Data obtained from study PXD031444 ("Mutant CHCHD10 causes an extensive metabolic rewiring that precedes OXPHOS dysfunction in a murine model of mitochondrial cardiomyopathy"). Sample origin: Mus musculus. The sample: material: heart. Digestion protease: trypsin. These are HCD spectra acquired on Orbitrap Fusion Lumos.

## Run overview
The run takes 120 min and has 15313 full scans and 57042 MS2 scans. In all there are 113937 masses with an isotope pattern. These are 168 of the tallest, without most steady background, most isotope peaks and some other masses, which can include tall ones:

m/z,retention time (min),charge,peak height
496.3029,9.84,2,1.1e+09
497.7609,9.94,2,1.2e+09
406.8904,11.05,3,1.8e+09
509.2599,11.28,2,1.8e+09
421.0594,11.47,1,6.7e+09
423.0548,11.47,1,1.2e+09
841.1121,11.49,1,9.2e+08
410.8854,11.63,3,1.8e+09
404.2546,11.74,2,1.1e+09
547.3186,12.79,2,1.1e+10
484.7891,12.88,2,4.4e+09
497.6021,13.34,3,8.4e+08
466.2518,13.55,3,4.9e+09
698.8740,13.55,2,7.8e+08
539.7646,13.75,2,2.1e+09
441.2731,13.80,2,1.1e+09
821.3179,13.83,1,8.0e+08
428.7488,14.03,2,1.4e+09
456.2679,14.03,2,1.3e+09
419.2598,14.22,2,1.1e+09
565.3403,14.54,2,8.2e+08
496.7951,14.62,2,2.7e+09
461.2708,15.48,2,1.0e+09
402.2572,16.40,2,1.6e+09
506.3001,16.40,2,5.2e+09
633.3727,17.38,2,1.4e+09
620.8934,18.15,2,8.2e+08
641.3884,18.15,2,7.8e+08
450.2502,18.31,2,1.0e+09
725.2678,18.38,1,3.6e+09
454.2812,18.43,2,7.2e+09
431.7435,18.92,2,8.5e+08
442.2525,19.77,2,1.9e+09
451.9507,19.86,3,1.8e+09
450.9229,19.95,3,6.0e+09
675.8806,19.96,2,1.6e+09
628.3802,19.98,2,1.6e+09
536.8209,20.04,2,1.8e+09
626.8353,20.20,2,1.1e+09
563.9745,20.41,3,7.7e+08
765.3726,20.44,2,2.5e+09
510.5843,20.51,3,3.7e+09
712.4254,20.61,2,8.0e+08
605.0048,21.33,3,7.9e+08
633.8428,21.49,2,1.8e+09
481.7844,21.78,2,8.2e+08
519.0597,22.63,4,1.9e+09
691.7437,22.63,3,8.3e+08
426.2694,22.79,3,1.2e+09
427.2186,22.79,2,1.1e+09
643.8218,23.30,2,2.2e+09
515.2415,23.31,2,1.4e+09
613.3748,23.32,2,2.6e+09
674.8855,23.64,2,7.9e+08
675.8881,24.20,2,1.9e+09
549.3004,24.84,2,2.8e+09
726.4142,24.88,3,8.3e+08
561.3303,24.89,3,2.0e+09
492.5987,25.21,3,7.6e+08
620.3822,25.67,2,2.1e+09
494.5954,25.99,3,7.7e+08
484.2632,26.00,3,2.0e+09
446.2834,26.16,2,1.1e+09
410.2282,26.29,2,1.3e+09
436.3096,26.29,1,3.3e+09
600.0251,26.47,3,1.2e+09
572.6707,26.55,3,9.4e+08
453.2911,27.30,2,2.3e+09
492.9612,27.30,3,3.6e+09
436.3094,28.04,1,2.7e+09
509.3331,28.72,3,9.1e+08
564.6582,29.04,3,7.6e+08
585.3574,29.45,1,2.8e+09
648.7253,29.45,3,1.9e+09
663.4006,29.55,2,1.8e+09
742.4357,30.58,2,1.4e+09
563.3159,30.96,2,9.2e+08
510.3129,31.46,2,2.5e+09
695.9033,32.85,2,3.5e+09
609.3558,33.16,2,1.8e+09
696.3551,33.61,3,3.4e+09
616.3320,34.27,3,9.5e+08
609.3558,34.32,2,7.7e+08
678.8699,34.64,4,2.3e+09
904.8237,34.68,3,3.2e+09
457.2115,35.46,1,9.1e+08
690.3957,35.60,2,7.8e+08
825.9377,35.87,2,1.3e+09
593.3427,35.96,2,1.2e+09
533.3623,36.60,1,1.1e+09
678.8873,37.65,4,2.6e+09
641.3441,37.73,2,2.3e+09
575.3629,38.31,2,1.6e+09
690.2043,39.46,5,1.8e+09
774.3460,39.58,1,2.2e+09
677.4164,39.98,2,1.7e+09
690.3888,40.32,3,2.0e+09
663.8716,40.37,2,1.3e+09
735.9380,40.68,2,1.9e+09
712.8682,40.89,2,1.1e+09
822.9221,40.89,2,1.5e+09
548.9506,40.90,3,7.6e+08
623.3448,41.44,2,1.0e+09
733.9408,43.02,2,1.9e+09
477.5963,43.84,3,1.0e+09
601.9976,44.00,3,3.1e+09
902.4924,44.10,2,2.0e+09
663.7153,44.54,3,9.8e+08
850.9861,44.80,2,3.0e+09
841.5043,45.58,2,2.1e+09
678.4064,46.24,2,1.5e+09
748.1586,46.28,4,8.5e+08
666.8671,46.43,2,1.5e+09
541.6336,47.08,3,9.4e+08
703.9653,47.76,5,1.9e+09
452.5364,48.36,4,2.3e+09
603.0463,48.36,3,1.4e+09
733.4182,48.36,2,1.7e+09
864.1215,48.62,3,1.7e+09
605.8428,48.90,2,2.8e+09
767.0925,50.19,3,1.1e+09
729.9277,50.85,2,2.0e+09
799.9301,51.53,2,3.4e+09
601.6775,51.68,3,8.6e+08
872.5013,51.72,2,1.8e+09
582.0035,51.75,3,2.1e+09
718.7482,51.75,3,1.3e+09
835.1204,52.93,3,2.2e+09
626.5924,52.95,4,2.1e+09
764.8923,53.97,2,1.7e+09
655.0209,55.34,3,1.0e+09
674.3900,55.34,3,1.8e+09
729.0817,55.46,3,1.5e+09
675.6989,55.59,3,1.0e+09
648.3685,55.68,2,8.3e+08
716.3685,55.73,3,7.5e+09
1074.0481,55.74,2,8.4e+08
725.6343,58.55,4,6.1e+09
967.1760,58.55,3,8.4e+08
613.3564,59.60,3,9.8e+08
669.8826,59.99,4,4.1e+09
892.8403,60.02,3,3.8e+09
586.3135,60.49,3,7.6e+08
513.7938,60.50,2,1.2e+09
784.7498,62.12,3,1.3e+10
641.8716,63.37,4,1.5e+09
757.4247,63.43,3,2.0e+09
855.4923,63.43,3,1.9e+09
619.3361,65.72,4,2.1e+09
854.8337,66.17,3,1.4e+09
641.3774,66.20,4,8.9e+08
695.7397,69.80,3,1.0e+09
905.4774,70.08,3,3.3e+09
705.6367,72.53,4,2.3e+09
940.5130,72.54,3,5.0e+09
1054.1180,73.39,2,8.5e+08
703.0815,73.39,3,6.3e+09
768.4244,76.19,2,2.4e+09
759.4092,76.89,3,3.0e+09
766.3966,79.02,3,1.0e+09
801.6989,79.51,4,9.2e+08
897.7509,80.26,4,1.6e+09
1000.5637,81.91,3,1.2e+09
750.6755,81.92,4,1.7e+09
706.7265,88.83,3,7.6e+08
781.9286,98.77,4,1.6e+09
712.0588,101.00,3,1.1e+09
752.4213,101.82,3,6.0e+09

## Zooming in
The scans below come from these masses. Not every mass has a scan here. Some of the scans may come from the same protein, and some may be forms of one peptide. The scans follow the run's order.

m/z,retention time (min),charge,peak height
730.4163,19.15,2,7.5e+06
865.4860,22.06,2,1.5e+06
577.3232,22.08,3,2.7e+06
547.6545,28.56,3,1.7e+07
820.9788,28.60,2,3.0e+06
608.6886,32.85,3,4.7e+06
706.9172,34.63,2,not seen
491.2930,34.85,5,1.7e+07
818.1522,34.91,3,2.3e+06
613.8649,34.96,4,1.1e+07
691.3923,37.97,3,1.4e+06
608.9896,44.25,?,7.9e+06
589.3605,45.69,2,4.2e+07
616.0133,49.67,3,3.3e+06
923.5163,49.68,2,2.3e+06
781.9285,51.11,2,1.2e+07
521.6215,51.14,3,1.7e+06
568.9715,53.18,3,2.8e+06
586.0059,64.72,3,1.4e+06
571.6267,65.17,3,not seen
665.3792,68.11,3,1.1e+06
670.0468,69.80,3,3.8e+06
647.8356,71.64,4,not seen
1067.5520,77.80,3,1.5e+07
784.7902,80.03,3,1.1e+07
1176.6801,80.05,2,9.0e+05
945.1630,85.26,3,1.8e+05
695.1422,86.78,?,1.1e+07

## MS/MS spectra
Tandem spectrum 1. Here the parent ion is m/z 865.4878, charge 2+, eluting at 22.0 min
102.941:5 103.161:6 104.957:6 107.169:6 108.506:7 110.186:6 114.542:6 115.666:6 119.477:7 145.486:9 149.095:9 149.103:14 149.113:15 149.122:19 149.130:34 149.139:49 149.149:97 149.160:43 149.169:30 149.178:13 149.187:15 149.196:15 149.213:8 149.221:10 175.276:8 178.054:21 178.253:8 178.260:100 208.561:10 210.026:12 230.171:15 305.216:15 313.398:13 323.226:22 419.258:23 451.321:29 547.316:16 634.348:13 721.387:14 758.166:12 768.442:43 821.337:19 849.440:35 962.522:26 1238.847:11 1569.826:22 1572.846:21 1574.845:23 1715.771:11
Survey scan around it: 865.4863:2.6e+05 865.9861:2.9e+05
Annotated peaks:
451.321: y1 +K(tmtpro)
768.442: y4 +STE
419.258: b1 +(tmtpro)-N
547.316: b2 +Q
634.348: b3 +S
721.387: b4 +S
849.440: b5 +Q
962.522: b6 +I
305.216: intact tag
Putative peptide: (tmtpro)-NQSSQISTEK(tmtpro) (0.99)
From: Rho-associated protein kinase 2 (Rock2, P70336)

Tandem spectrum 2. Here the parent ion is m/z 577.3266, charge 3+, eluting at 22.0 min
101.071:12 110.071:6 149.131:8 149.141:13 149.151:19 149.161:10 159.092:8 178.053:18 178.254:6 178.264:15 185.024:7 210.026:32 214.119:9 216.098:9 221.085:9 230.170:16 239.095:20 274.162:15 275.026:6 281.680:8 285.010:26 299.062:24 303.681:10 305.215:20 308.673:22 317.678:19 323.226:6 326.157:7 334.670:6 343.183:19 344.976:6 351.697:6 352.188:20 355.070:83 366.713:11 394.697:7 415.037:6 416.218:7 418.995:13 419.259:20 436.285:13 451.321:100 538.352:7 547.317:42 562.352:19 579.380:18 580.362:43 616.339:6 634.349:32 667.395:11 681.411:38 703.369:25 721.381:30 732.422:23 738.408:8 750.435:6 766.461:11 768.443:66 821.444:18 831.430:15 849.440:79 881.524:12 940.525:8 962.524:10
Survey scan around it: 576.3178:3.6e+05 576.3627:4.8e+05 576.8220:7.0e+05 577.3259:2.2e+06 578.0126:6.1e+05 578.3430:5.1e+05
Same neutral mass as scan 1, in a different charge state and at about the same time. The peaks in common include that scan's b1, b2, b3, b4, b5, b6, y1 and y4.
Annotated peaks:
451.321: y1 +K(tmtpro)
580.362: y2 +E
681.411: y3 +T
768.443: y4 +S
881.524: y5 +I
419.259: b1 +(tmtpro)-N
547.317: b2 +Q
634.349: b3 +S
721.381: b4 +S
849.440: b5 +Q
962.524: b6 +I
562.352: y2-H2O
281.680: y2-H2O 2+
750.435: y4-H2O
616.339: b3-H2O
703.369: b4-H2O
831.430: b5-H2O
821.444: a5
216.098: int(QS)
101.071: imm Q
305.215: intact tag
Putative peptide: (tmtpro)-NQSSQISTEK(tmtpro) (0.99)
From: Rho-associated protein kinase 2 (Rock2, P70336)

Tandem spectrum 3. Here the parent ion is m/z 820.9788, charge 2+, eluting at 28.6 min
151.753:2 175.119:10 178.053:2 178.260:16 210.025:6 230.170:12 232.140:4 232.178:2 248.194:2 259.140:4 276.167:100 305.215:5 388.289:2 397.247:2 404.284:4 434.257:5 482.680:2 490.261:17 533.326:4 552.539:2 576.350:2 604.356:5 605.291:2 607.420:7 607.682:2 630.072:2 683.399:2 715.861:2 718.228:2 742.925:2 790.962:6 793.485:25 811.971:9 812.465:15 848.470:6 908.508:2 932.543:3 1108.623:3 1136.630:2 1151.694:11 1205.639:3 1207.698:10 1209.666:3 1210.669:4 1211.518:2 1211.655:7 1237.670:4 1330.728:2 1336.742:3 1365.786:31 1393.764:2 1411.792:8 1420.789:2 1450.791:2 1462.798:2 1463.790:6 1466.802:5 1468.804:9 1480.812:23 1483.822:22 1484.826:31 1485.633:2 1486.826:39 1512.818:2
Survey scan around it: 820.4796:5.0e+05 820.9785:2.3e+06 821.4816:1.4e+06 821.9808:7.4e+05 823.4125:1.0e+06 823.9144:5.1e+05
Annotated peaks:
175.119: y1 +R
276.167: y2 +T
490.261: y4 +VD
605.291: y5 +D
1207.698: y8 +GLK(tmtpro)
434.257: b1 +(tmtpro)-E
1151.694: b5
576.350: b5 2+
1365.786: b7 +VD
683.399: b7 2+
259.140: y2-NH3
811.971: parent-H2O 2+
812.465: parent-NH3 2+
305.215: intact tag
Putative peptide: (tmtpro)-EGLK(tmtpro)DVDTR (0.99)
From: Iron-sulfur clusters transporter ABCB7, mitochondrial (Abcb7, Q61102)

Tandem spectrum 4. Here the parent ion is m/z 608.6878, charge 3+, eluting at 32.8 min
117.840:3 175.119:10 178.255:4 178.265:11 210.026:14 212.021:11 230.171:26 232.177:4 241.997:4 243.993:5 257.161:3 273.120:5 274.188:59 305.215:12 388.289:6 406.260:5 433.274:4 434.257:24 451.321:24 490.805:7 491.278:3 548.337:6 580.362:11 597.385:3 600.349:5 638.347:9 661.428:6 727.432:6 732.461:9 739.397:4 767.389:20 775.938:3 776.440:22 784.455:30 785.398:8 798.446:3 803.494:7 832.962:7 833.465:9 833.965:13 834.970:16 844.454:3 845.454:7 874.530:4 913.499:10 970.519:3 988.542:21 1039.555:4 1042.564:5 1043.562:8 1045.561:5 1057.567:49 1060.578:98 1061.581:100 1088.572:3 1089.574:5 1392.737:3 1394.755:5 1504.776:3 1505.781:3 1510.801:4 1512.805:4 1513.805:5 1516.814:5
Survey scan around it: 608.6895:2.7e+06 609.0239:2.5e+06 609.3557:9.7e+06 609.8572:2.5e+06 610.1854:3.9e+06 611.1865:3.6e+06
Annotated peaks:
175.119: y1 +R
274.188: y2 +V
844.454: y7
433.274: b1 +(tmtpro)-Q
490.805: b3 2+ +K(tmtpro)D
775.938: b8 2+
257.161: y2-NH3
305.215: intact tag
Putative peptide: (tmtpro)-QK(tmtpro)DVLNEDVR (0.90)
From: Rho-associated protein kinase 2 (Rock2, P70336)

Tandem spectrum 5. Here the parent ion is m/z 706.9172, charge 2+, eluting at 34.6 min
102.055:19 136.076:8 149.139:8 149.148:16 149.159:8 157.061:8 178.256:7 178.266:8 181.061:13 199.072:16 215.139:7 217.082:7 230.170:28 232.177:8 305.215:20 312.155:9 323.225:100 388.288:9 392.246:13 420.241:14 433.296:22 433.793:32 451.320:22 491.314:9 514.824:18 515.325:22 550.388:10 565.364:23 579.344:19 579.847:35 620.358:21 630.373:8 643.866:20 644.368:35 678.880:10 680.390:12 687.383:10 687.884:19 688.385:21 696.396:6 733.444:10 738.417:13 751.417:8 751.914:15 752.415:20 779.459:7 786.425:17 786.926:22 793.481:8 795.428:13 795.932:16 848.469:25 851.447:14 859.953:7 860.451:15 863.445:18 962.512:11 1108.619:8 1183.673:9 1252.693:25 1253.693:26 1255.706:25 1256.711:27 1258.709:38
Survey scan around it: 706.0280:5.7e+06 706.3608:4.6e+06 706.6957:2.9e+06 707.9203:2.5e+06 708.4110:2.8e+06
Annotated peaks:
451.320: y1 +K(tmtpro)
565.364: y2 +N
680.390: y3 +D
793.481: y4 +I
392.246: b1 +(tmtpro)-S
491.314: b2 +V
620.358: b3 +E
733.444: b4 +I
848.469: b5 +D
962.512: b6 +N
102.055: imm E
305.215: intact tag
Putative peptide: (tmtpro)-SVEIDNK(tmtpro) (0.90)
From: ATP-dependent zinc metalloprotease YME1L1 (Yme1l1, O88967)

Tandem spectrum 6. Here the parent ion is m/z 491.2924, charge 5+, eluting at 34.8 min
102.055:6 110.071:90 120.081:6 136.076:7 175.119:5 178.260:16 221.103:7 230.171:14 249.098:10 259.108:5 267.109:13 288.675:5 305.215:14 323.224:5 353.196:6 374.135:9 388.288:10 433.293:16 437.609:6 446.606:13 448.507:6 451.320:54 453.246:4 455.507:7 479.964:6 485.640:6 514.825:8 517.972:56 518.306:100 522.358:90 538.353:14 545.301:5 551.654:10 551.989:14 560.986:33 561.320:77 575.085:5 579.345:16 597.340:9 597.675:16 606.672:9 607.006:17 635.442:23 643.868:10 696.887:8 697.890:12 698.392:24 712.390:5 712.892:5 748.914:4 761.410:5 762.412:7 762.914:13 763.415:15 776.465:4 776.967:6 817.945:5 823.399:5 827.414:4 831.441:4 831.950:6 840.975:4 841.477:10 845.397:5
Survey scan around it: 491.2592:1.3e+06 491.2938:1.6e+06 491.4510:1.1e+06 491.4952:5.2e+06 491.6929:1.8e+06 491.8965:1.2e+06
Annotated peaks:
451.320: y1 +K(tmtpro)
522.358: y2 +A
635.442: y3 +L
288.675: b2 2+ +(tmtpro)-RD
353.196: b3 2+ +E
446.606: b6 3+ +SLK(tmtpro)
517.972: b8 3+ +VD
840.975: b9 2+ +E
560.986: b9 3+
606.672: b10 3+ +H
102.055: imm E
110.071: imm H
305.215: intact tag
518.306: b8 3+ iso1
607.006: b10 3+ iso1
Putative peptide: (tmtpro)-RDESLK(tmtpro)VDEHLAK(tmtpro) (0.99)
From: Annexin A3 (Anxa3, O35639)

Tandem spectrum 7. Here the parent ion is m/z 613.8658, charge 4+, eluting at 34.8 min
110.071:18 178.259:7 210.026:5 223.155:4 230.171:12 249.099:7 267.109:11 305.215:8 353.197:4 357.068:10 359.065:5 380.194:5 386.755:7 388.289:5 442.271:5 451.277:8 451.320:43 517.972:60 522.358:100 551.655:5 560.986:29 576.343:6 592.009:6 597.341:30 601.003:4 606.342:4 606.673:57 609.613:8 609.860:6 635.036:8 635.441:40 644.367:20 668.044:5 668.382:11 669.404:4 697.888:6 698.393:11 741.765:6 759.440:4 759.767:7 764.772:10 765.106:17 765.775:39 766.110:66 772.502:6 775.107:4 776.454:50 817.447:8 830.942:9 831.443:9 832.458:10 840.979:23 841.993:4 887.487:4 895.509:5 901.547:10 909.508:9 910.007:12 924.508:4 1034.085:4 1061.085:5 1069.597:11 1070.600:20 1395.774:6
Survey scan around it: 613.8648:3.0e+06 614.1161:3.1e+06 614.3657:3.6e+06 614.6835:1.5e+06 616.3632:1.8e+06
The same neutral mass as scan 6, at another charge and at about the same time. Recurring here: scan 6's b3 2+, b8 3+, b9 2+, b9 3+, b10 3+, y1, y2 and y3.
Annotated peaks:
451.320: y1 +K(tmtpro)
522.358: y2 +A
635.441: y3 +L
772.502: y4 +H
386.755: y4 2+
901.547: y5 +E
451.277: y5 2+
576.343: b2 +(tmtpro)-RD
353.197: b3 2+ +E
669.404: b6 2+ +SLK(tmtpro)
776.454: b8 2+ +VD
517.972: b8 3+
840.979: b9 2+ +E
560.986: b9 3+
909.508: b10 2+ +H
606.673: b10 3+
644.367: b11 3+ +L
668.044: b12 3+ +A
442.271: y5-H2O 2+
887.487: b5-H2O
832.458: b9-NH3 2+
609.613: parent-NH3 4+
249.099: int(EH-H2O)
267.109: int(EH)
380.194: int(EHL)
110.071: imm H
305.215: intact tag
609.860: parent-NH3 4+ iso1
668.382: b12 3+ iso1
910.007: b10 2+ iso1
Putative peptide: (tmtpro)-RDESLK(tmtpro)VDEHLAK(tmtpro) (0.99)
From: Annexin A3 (Anxa3, O35639)

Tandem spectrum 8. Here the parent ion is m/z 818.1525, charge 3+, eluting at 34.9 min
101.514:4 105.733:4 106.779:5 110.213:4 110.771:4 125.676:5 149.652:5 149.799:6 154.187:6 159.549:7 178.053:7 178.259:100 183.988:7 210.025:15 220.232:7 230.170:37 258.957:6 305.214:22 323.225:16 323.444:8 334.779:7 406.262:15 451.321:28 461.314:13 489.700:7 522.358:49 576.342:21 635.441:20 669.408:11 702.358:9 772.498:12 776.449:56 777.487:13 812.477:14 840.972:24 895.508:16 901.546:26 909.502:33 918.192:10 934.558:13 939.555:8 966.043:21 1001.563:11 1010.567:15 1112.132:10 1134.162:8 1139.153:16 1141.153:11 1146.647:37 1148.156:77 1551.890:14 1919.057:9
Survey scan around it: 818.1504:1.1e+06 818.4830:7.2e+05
The same neutral mass as scan 7, in a different charge state and at about the same time. Recurring here: scan 7's b8 2+, b9 2+, b10 2+, y1, y2, y3, y4 and y5.
Annotated peaks:
451.321: y1 +K(tmtpro)
522.358: y2 +A
635.441: y3 +L
772.498: y4 +H
901.546: y5 +E
461.314: b1 +(tmtpro)-R
576.342: b2 +D
669.408: b6 2+
1551.890: b8 +VD
776.449: b8 2+
840.972: b9 2+ +E
909.502: b10 2+ +H
966.043: b11 2+ +L
1001.563: b12 2+ +A
812.477: parent-NH3 3+
305.214: intact tag
Putative peptide: (tmtpro)-RDESLK(tmtpro)VDEHLAK(tmtpro) (0.99)
From: Annexin A3 (Anxa3, O35639)

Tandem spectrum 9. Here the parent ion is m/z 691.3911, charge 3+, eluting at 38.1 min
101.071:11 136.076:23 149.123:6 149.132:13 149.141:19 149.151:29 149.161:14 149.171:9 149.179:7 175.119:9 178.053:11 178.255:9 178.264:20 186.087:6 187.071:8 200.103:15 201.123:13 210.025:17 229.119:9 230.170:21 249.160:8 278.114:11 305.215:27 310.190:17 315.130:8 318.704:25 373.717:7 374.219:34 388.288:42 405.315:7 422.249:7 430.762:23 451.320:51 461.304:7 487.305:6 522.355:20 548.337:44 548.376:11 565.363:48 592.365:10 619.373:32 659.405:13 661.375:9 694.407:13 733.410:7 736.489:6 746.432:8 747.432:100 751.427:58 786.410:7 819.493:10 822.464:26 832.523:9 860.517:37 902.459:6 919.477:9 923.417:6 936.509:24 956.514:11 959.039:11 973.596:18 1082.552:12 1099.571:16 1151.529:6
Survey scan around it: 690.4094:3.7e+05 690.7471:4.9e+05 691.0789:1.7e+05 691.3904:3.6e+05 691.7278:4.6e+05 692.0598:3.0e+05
Annotated peaks:
451.320: y1 +K(tmtpro)
565.363: y2 +N
694.407: y3 +E
751.427: y4 +G
822.464: y5 +A
936.509: y6 +N
1099.571: y7 +Y
548.337: b2 +K(tmtpro)D
619.373: b3 +A
310.190: b3 2+
747.432: b4 +Q
374.219: b4 2+
860.517: b5 +I
430.762: b5 2+
973.596: b6 +L
487.305: b6 2+
661.375: b9 2+ +YNA
733.410: y4-H2O
919.477: y6-NH3
1082.552: y7-NH3
422.249: b5-NH3 2+
405.315: a1
832.523: a5
186.087: int(NA)
187.071: int(DA)
200.103: int(AQ)
278.114: int(YN)
315.130: int(DAQ)
101.071: imm Q
136.076: imm Y
305.215: intact tag
Putative peptide: K(tmtpro)DAQILYNAGENK(tmtpro) (0.95); or (tmtpro)-KDAQILYNAGENK(tmtpro) (0.05)
From: Annexin A3 (Anxa3, O35639)

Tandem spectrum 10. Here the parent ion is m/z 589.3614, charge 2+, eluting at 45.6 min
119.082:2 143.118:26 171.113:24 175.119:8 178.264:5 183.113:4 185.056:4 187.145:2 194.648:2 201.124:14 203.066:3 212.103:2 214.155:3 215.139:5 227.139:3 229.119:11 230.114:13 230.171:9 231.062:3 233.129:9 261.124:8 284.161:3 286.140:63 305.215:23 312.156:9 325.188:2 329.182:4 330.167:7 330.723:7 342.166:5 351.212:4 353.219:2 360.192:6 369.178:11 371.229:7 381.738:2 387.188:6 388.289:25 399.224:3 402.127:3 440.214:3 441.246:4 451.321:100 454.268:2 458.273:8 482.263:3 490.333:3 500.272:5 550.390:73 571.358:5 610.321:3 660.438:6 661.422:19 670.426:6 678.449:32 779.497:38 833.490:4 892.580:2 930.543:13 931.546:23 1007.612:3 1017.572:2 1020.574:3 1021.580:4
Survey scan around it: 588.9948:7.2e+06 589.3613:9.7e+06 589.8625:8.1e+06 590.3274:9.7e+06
Annotated peaks:
451.321: y1 +K(tmtpro)
550.390: y2 +V
678.449: y3 +Q
779.497: y4 +T
892.580: y5 +L
1007.612: y6 +D
171.113: b2 +GI
286.140: b3 +D
399.224: b4 +L
500.272: b5 +T
660.438: y3-H2O
661.422: y3-NH3
381.738: y4-NH3 2+
482.263: b5-H2O
610.321: b6-H2O
143.118: a2
371.229: a4
187.145: int(LT-CO)
201.124: int(ID-CO)
212.103: int(TQ-H2O)
215.139: int(LT)
229.119: int(ID)
230.114: int(TQ)
312.156: int(DLT-H2O)
329.182: int(TQV)
330.167: int(DLT)
305.215: intact tag
Putative peptide: GIDLTQVK(tmtpro) (0.99)
From: Dihydrolipoyllysine-residue acetyltransferase component of pyruvate dehydrogenase complex, mitochondrial (Dlat, Q8BMF4)

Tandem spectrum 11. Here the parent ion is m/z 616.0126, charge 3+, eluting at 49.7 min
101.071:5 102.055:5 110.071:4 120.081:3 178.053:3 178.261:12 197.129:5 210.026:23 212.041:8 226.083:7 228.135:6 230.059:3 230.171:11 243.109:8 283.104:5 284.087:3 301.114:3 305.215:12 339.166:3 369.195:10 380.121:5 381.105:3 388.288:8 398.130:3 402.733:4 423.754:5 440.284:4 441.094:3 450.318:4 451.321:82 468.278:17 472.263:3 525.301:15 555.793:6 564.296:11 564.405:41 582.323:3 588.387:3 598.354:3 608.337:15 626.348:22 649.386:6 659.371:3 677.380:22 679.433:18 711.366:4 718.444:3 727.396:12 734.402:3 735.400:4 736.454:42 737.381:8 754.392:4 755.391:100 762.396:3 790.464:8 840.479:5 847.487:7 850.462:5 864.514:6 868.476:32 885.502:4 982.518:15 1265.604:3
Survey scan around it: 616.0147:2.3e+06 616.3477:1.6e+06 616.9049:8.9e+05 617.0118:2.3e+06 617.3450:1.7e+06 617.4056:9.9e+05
Annotated peaks:
451.321: y1 +K(tmtpro)
564.405: y2 +L
679.433: y3 +D
736.454: y4 +G
864.514: y5 +Q
468.278: b1 +(tmtpro)-Y
525.301: b2 +G
626.348: b3 +T
755.391: b4 +E
868.476: b5 +L
982.518: b6 +N
718.444: y4-H2O
847.487: y5-NH3
423.754: y5-H2O 2+
608.337: b3-H2O
737.381: b4-H2O
850.462: b5-H2O
1265.604: b9-NH3
440.284: a1
598.354: a3
727.396: a4
840.479: a5
228.135: int(LN)
243.109: int(NQ)
301.114: int(QGD)
101.071: imm Q
102.055: imm E
305.215: intact tag
Putative peptide: (tmtpro)-YGTELNQGDLK(tmtpro) (0.99)
From: Striatin-3 (Strn3, Q9ERG2)

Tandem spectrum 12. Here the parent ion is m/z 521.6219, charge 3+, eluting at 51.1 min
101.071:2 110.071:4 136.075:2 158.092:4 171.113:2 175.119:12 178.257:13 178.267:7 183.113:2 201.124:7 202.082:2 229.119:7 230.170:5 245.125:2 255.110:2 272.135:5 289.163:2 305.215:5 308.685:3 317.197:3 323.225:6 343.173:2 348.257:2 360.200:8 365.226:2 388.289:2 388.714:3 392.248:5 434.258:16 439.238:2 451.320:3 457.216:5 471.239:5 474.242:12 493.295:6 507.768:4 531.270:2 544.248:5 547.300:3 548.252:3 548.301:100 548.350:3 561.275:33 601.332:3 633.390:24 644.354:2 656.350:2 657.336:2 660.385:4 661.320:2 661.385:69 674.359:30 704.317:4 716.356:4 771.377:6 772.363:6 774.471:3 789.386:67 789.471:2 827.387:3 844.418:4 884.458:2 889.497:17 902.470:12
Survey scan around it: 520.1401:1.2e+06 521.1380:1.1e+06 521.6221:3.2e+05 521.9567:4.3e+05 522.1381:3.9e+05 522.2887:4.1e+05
Annotated peaks:
175.119: y1 +R
289.163: y2 +N
360.200: y3 +A
474.242: y4 +N
561.275: y5 +S
674.359: y6 +L
789.386: y7 +D
902.470: y8 +I
434.258: b1 +(tmtpro)-E
548.301: b2 +N
661.385: b3 +I
774.471: b4 +I
889.497: b5 +D
158.092: y1-NH3
272.135: y2-NH3
343.173: y3-NH3
457.216: y4-NH3
544.248: y5-NH3
656.350: y6-H2O
657.336: y6-NH3
771.377: y7-H2O
772.363: y7-NH3
884.458: y8-H2O
531.270: b2-NH3
644.354: b3-NH3
633.390: a3
183.113: int(LS-H2O)
201.124: int(LS)
202.082: int(SN)
229.119: int(ID)
305.215: intact tag
Putative peptide: (tmtpro)-ENIIDLSNANR (0.99)
From: Major urinary protein 11 (Mup11, P04938) (or a close relative)

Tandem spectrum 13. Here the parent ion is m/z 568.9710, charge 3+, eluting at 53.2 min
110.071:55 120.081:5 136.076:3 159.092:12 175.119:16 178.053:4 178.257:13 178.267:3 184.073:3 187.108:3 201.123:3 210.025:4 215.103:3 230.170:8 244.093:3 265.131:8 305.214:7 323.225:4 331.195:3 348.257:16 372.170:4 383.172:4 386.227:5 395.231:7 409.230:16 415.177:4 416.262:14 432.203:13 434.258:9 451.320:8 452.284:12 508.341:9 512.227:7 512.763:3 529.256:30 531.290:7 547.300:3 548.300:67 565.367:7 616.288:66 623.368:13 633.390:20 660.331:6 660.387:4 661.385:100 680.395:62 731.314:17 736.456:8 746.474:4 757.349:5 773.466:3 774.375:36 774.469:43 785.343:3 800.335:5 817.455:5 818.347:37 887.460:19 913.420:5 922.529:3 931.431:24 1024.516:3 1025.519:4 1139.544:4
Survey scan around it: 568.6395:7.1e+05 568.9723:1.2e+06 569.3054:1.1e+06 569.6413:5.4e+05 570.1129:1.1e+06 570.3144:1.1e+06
Annotated peaks:
175.119: y1 +R
432.203: y3 +PC(cam)
529.256: y4 +P
265.131: y4 2+
616.288: y5 +S
731.314: y6 +D
818.347: y7 +S
931.431: y8 +L
434.258: b1 +(tmtpro)-E
548.300: b2 +N
661.385: b3 +L
774.469: b4 +L
415.177: y3-NH3
512.227: y4-NH3
800.335: y7-H2O
913.420: y8-H2O
633.390: a3
746.474: a4
201.123: int(LS)
305.214: intact tag
Putative peptide: (tmtpro)-ENLLLSDSPPC(cam)R (0.99)
From: Rho-associated protein kinase 2 (Rock2, P70336)

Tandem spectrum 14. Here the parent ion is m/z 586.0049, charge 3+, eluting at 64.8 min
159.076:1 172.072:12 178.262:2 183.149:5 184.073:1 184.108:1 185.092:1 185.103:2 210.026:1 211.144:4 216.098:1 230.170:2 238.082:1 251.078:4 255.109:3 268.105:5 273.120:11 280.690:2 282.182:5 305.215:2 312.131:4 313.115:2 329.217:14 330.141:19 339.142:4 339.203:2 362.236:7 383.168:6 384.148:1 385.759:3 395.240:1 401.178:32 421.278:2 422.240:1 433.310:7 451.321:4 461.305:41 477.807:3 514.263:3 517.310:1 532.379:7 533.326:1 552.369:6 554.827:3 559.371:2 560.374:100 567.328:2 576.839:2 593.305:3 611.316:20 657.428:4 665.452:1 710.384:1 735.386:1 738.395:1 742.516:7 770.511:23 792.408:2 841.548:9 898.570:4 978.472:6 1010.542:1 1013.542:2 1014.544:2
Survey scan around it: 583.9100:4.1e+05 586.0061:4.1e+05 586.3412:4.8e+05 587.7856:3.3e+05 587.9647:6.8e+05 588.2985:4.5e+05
Annotated peaks:
451.321: y1 +K(tmtpro)
552.369: y2 +T
665.452: y3 +L
533.326: b2 +(tmtpro)-LD
735.386: b4 +SD
792.408: b5 +G
978.472: b7 +AD
433.310: y1-H2O
305.215: intact tag
Putative peptide: (tmtpro)-LDSDGADLLTK(tmtpro) (0.90)
From: Cyclin-dependent kinase 16 (Cdk16, Q04735)

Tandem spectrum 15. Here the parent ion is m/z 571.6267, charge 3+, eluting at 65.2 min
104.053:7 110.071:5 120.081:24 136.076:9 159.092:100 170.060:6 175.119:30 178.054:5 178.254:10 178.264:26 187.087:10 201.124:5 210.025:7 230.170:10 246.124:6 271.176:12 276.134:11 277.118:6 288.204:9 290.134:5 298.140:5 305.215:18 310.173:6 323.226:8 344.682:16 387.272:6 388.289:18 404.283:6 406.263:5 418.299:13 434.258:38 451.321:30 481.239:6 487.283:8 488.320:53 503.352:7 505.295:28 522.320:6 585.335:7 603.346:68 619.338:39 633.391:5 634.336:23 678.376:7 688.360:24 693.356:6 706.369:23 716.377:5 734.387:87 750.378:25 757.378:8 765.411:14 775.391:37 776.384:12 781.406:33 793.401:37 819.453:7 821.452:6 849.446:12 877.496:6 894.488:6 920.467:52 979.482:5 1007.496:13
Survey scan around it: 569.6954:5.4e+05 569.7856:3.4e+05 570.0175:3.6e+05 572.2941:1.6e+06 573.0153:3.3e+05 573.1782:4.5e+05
Annotated peaks:
175.119: y1 +R
288.204: y2 +I
387.272: y3 +V
488.320: y4 +T
603.346: y5 +D
734.387: y6 +M
920.467: y7 +W
1007.496: y8 +S
434.258: b1 +(tmtpro)-E
505.295: b2 +A
619.338: b3 +N
706.369: b4 +S
793.401: b5 +S
979.482: b6 +W
271.176: y2-NH3
585.335: y5-H2O
716.377: y6-H2O
487.283: b2-H2O
688.360: b4-H2O
775.391: b5-H2O
406.263: a1
678.376: a4
765.411: a5
201.124: int(TV)
104.053: imm M
159.092: imm W
305.215: intact tag
Putative peptide: (tmtpro)-EANSSWMDTVIR (0.99)
From: Dihydrolipoyllysine-residue acetyltransferase component of pyruvate dehydrogenase complex, mitochondrial (Dlat, Q8BMF4)

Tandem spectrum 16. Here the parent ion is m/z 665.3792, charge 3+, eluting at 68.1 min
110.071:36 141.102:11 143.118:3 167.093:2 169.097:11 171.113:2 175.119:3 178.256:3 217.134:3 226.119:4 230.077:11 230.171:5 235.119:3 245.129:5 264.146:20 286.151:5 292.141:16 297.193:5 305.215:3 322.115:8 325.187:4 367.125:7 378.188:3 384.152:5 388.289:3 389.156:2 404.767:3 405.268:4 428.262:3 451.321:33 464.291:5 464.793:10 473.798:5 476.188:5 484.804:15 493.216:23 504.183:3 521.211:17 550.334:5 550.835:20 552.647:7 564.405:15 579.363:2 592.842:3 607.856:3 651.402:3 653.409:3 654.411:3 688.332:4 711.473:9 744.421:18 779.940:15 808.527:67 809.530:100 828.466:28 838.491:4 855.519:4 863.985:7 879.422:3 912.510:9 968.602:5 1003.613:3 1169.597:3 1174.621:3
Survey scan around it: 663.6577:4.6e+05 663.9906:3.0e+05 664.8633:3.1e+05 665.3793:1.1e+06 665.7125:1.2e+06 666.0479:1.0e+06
Annotated peaks:
175.119: y1 +R
855.519: y7
428.262: y7 2+
968.602: y8 +I
484.804: y8 2+
592.842: y10 2+ +TD
744.421: y13 2+ +GVF
779.940: y14 2+ +A
828.466: y15 2+ +P
863.985: y16 2+ +A
912.510: y17 2+ +P
171.113: b2 +VA
838.491: y7-NH3
143.118: a2
Putative peptide: VAPAPAGVFTDIPISNIRR (0.99)
From: Dihydrolipoyllysine-residue acetyltransferase component of pyruvate dehydrogenase complex, mitochondrial (Dlat, Q8BMF4)

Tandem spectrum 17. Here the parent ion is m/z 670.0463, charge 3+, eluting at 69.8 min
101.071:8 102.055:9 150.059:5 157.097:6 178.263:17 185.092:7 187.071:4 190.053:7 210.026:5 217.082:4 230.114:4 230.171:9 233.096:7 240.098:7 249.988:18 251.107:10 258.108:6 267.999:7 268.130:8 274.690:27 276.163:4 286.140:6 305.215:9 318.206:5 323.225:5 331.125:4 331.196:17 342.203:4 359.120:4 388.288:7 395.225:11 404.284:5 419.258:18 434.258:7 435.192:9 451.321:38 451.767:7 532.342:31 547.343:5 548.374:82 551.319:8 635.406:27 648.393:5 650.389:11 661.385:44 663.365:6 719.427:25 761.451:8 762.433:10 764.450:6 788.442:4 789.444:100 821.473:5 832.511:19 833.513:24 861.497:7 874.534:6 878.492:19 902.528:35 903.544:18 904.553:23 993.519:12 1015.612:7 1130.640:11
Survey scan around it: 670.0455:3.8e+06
Annotated peaks:
451.321: y1 +K(tmtpro)
548.374: y2 +P
274.690: y2 2+
635.406: y3 +S
318.206: y3 2+
764.450: y4 +E
821.473: y5 +G
878.492: y6 +G
993.519: y7 +N(deam)
419.258: b1 +(tmtpro)-N
532.342: b2 +L
661.385: b3 +E
789.444: b4 +Q
902.528: b5 +I
1015.612: b6 +L
1130.640: b7 +N(deam)
761.451: a4
874.534: a5
157.097: int(SP-CO)
185.092: int(SP)
187.071: int(GE)
217.082: int(ES)
230.114: int(EQ-CO)
240.098: int(EQ-H2O)
258.108: int(EQ)
286.140: int(LN(deam)G)
331.125: int(GGES)
342.203: int(ILN(deam))
359.120: int(N(deam)GGE)
101.071: imm Q
102.055: imm E
305.215: intact tag
Putative peptide: (tmtpro)-NLEQILN(deam)GGESPK(tmtpro) (0.99)
From: Striatin-3 (Strn3, Q9ERG2)

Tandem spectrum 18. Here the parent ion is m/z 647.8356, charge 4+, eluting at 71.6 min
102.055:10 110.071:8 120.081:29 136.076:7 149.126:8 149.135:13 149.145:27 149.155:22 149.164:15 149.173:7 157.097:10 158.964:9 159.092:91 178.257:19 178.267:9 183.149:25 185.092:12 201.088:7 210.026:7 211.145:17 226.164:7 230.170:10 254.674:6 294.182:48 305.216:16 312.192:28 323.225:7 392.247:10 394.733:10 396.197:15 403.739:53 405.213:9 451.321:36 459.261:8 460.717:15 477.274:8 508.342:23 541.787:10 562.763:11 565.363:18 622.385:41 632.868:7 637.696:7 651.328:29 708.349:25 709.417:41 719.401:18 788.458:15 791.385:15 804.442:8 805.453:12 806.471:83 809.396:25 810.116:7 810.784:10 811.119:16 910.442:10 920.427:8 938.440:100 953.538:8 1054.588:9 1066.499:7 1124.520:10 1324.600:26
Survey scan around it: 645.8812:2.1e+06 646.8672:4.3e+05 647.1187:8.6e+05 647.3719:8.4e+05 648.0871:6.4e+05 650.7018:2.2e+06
Annotated peaks:
451.321: y1 +K(tmtpro)
226.164: y1 2+
508.342: y2 +G
254.674: y2 2+
565.363: y3 +G
622.385: y4 +G
709.417: y5 +S
806.471: y6 +P
403.739: y6 2+
953.538: y7 +F
477.274: y7 2+
1054.588: y8 +T
632.868: y10 2+ +PI
392.247: b1 +(tmtpro)-S
651.328: b4 +SGD
708.349: b5 +G
809.396: b6 +T
938.440: b7 +E
1124.520: b8 +W
1324.600: b10 +AE
788.458: y6-H2O
394.733: y6-H2O 2+
791.385: b6-H2O
920.427: b7-H2O
910.442: a7
157.097: int(PS-CO)
183.149: int(PI-CO)
185.092: int(PS)
201.088: int(AE)
211.145: int(PI)
294.182: int(PIT-H2O)
312.192: int(PIT)
459.261: int(PITF)
102.055: imm E
120.081: imm F
159.092: imm W
305.216: intact tag
Putative peptide: (tmtpro)-SSGDGTEWAEPITFPSGGGK(tmtpro) (0.99)
From: a variant or close relative of Striatin-3 (Strn3, Q9ERG2)

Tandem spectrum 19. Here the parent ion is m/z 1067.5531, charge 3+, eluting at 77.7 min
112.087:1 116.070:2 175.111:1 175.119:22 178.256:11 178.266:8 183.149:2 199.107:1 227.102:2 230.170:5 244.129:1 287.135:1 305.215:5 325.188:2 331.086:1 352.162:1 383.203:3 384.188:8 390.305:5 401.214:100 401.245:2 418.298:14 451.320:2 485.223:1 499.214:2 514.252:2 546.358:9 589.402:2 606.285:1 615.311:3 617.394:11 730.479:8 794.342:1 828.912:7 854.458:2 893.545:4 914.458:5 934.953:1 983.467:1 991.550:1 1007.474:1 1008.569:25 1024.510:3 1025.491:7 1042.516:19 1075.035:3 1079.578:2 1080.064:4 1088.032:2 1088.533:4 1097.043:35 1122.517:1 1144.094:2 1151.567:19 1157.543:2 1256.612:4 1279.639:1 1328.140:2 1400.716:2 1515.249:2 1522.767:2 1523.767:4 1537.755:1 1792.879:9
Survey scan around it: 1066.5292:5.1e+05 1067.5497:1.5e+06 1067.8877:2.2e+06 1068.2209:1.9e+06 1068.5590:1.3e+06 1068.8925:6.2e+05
Annotated peaks:
175.119: y1 +R
401.214: y3 +PE
914.458: y8
1042.516: y9 +Q
1157.543: y10 +D
828.912: y14 2+
934.953: y16 2+ +PD
1097.043: y19 2+ +PIN
1328.140: y23 2+
418.298: b1 +(tmtpro)-L
546.358: b2 +Q
617.394: b3 +A
730.479: b4 +L
893.545: b5 +Y
1008.569: b6 +D
1080.064: b16 2+
1144.094: b17 2+ +Q
1400.716: b22 2+
287.135: y2-NH3
383.203: y3-H2O
384.188: y3-NH3
499.214: y4-NH3
1024.510: y9-H2O
1025.491: y9-NH3
983.467: y17-NH3 2+
1088.032: y19-H2O 2+
1088.533: y19-NH3 2+
991.550: b6-NH3
390.305: a1
589.402: a3
199.107: int(PE-CO)
227.102: int(PE)
325.188: int(PIN)
514.252: int(PSLTD)
112.087: imm R-NH3
305.215: intact tag
Putative peptide: (tmtpro)-LQALYDPINPDRETLDQPSLTDPER (0.50); or (tmtpro)-IQALYDPINPDRETLDQPSLTDPER (0.50)
From: Transmembrane protein 143 (Tmem143, Q8VD26)

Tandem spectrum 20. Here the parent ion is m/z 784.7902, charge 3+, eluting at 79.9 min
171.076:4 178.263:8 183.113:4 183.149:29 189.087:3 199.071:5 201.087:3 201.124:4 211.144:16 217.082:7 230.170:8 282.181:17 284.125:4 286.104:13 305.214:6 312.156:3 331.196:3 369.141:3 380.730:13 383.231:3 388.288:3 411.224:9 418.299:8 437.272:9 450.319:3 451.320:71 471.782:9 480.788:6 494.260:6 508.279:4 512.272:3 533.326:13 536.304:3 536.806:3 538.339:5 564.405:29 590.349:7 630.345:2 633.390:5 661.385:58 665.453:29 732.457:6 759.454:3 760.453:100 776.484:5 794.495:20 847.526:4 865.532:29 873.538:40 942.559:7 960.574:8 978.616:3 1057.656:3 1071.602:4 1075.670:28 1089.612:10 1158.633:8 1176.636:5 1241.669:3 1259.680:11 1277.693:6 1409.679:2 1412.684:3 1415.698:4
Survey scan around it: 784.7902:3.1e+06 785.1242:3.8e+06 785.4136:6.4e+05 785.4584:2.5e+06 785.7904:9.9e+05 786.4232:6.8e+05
Annotated peaks:
451.320: y1 +K(tmtpro)
564.405: y2 +I
665.453: y3 +T
794.495: y4 +E
865.532: y5 +A
978.616: y6 +I
1075.670: y7 +P
538.339: y7 2+
418.299: b1 +(tmtpro)-I
533.326: b2 +D
590.349: b3 +G
661.385: b4 +A
760.453: b5 +V
873.538: b6 +I
960.574: b7 +S
1089.612: b8 +E
1176.636: b9 +S
1277.693: b10 +T
776.484: y4-H2O
847.526: y5-H2O
1057.656: y7-H2O
942.559: b7-H2O
1071.602: b8-H2O
1158.633: b9-H2O
1259.680: b10-H2O
633.390: a4
732.457: a5
171.076: int(ST-H2O)
183.113: int(IS-H2O)
183.149: int(PI-CO)
189.087: int(ST)
199.071: int(SE-H2O)
201.087: int(AE)
201.124: int(IS)
211.144: int(PI)
217.082: int(SE)
282.181: int(PIA)
383.231: int(TPIA)
411.224: int(PIAE)
512.272: int(PIAET)
305.214: intact tag
Putative peptide: (tmtpro)-IDGAVISESTPIAETIK(tmtpro) (0.99)
From: Lamina-associated polypeptide 2, isoforms beta/delta/epsilon/gamma (Tmpo, Q61029)

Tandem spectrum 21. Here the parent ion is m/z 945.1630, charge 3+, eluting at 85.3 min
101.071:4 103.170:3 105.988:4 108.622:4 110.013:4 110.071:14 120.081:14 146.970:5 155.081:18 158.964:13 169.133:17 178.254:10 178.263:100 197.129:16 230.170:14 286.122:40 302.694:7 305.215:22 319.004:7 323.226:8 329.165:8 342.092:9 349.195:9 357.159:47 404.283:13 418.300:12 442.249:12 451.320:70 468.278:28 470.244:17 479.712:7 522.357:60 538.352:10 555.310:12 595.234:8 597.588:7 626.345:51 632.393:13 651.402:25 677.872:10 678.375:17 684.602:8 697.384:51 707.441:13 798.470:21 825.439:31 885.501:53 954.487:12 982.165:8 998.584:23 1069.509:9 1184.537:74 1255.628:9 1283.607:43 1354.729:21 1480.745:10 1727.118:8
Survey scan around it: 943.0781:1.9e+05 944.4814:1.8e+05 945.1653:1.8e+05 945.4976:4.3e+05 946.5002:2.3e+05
Annotated peaks:
451.320: y1 +K(tmtpro)
522.357: y2 +A
651.402: y3 +E
798.470: y4 +F
885.501: y5 +S
998.584: y6 +I
1354.729: y10
677.872: y10 2+
468.278: b1 +(tmtpro)-Y
555.310: b2 +S
626.345: b3 +A
697.384: b4 +A
825.439: b5 +Q
954.487: b6 +E
1069.509: b7 +D
1184.537: b8 +D
1283.607: b9 +V
155.081: int(PG)
169.133: int(VP-CO)
197.129: int(VP)
286.122: int(PGM)
357.159: int(PGMA)
470.244: int(PGMAI)
101.071: imm Q
120.081: imm F
305.215: intact tag
Putative peptide: (tmtpro)-YSAAQEDDVPVPGMAISFEAK(tmtpro) (0.99)
From: Voltage-dependent L-type calcium channel subunit beta-2 (Cacnb2, Q8CC27)

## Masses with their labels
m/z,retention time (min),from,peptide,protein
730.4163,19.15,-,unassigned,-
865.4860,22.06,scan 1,(tmtpro)-NQSSQISTEK(tmtpro),Rock2
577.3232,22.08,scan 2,(tmtpro)-NQSSQISTEK(tmtpro),Rock2
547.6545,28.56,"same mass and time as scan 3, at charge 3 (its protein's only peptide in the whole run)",(tmtpro)-EGLK(tmtpro)DVDTR,Abcb7 (rests on one peptide)
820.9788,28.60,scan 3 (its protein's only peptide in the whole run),(tmtpro)-EGLK(tmtpro)DVDTR,Abcb7 (rests on one peptide)
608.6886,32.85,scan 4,(tmtpro)-QK(tmtpro)DVLNEDVR,Rock2
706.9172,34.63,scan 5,(tmtpro)-SVEIDNK(tmtpro),Yme1l1
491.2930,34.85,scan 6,(tmtpro)-RDESLK(tmtpro)VDEHLAK(tmtpro),Anxa3
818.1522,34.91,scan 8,(tmtpro)-RDESLK(tmtpro)VDEHLAK(tmtpro),Anxa3
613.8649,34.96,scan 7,(tmtpro)-RDESLK(tmtpro)VDEHLAK(tmtpro),Anxa3
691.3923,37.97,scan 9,K(tmtpro)DAQILYNAGENK(tmtpro) (site uncertain),Anxa3
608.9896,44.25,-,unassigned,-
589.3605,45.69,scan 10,GIDLTQVK(tmtpro),Dlat
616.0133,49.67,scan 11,(tmtpro)-YGTELNQGDLK(tmtpro),Strn3
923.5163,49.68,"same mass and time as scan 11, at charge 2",(tmtpro)-YGTELNQGDLK(tmtpro),Strn3
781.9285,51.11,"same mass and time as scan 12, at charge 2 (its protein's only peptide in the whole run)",(tmtpro)-ENIIDLSNANR,Mup11 (or a close relative) (rests on one peptide)
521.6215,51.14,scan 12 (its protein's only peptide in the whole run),(tmtpro)-ENIIDLSNANR,Mup11 (or a close relative) (rests on one peptide)
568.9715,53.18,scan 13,(tmtpro)-ENLLLSDSPPC(cam)R,Rock2
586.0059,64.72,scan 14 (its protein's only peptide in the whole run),(tmtpro)-LDSDGADLLTK(tmtpro),Cdk16 (rests on one peptide)
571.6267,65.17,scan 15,(tmtpro)-EANSSWMDTVIR,Dlat
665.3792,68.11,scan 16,VAPAPAGVFTDIPISNIRR,Dlat
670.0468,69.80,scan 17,(tmtpro)-NLEQILN(deam)GGESPK(tmtpro),Strn3
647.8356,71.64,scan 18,(tmtpro)-SSGDGTEWAEPITFPSGGGK(tmtpro),a variant or close relative of Strn3
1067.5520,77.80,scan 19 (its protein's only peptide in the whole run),(tmtpro)-LQALYDPINPDRETLDQPSLTDPER (I or L uncertain),Tmem143 (rests on one peptide)
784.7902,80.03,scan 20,(tmtpro)-IDGAVISESTPIAETIK(tmtpro),Tmpo
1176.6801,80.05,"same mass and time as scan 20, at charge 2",(tmtpro)-IDGAVISESTPIAETIK(tmtpro),Tmpo
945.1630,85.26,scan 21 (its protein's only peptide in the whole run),(tmtpro)-YSAAQEDDVPVPGMAISFEAK(tmtpro),Cacnb2 (rests on one peptide)
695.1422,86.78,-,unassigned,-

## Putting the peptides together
- Scans 1, 2, 4 and 13: 3 peptides of Rho-associated protein kinase 2 (Rock2, P70336). These scans cover residues 418-429, 547-556 and 781-790 of its 1388 residues.
- Scans 6, 7, 8 and 9: 2 peptides of Annexin A3 (Anxa3, O35639). These scans cover residues 164-189 of its 323 residues.
- Scans 10, 15 and 16: 3 peptides of Dihydrolipoyllysine-residue acetyltransferase component of pyruvate dehydrogenase complex, mitochondrial (Dlat, Q8BMF4). These scans cover residues 364-371, 407-425 and 488-499 of its 642 residues.
- Scans 11, 17 and 18: 3 peptides of Striatin-3 (Strn3, Q9ERG2) or of its close relatives.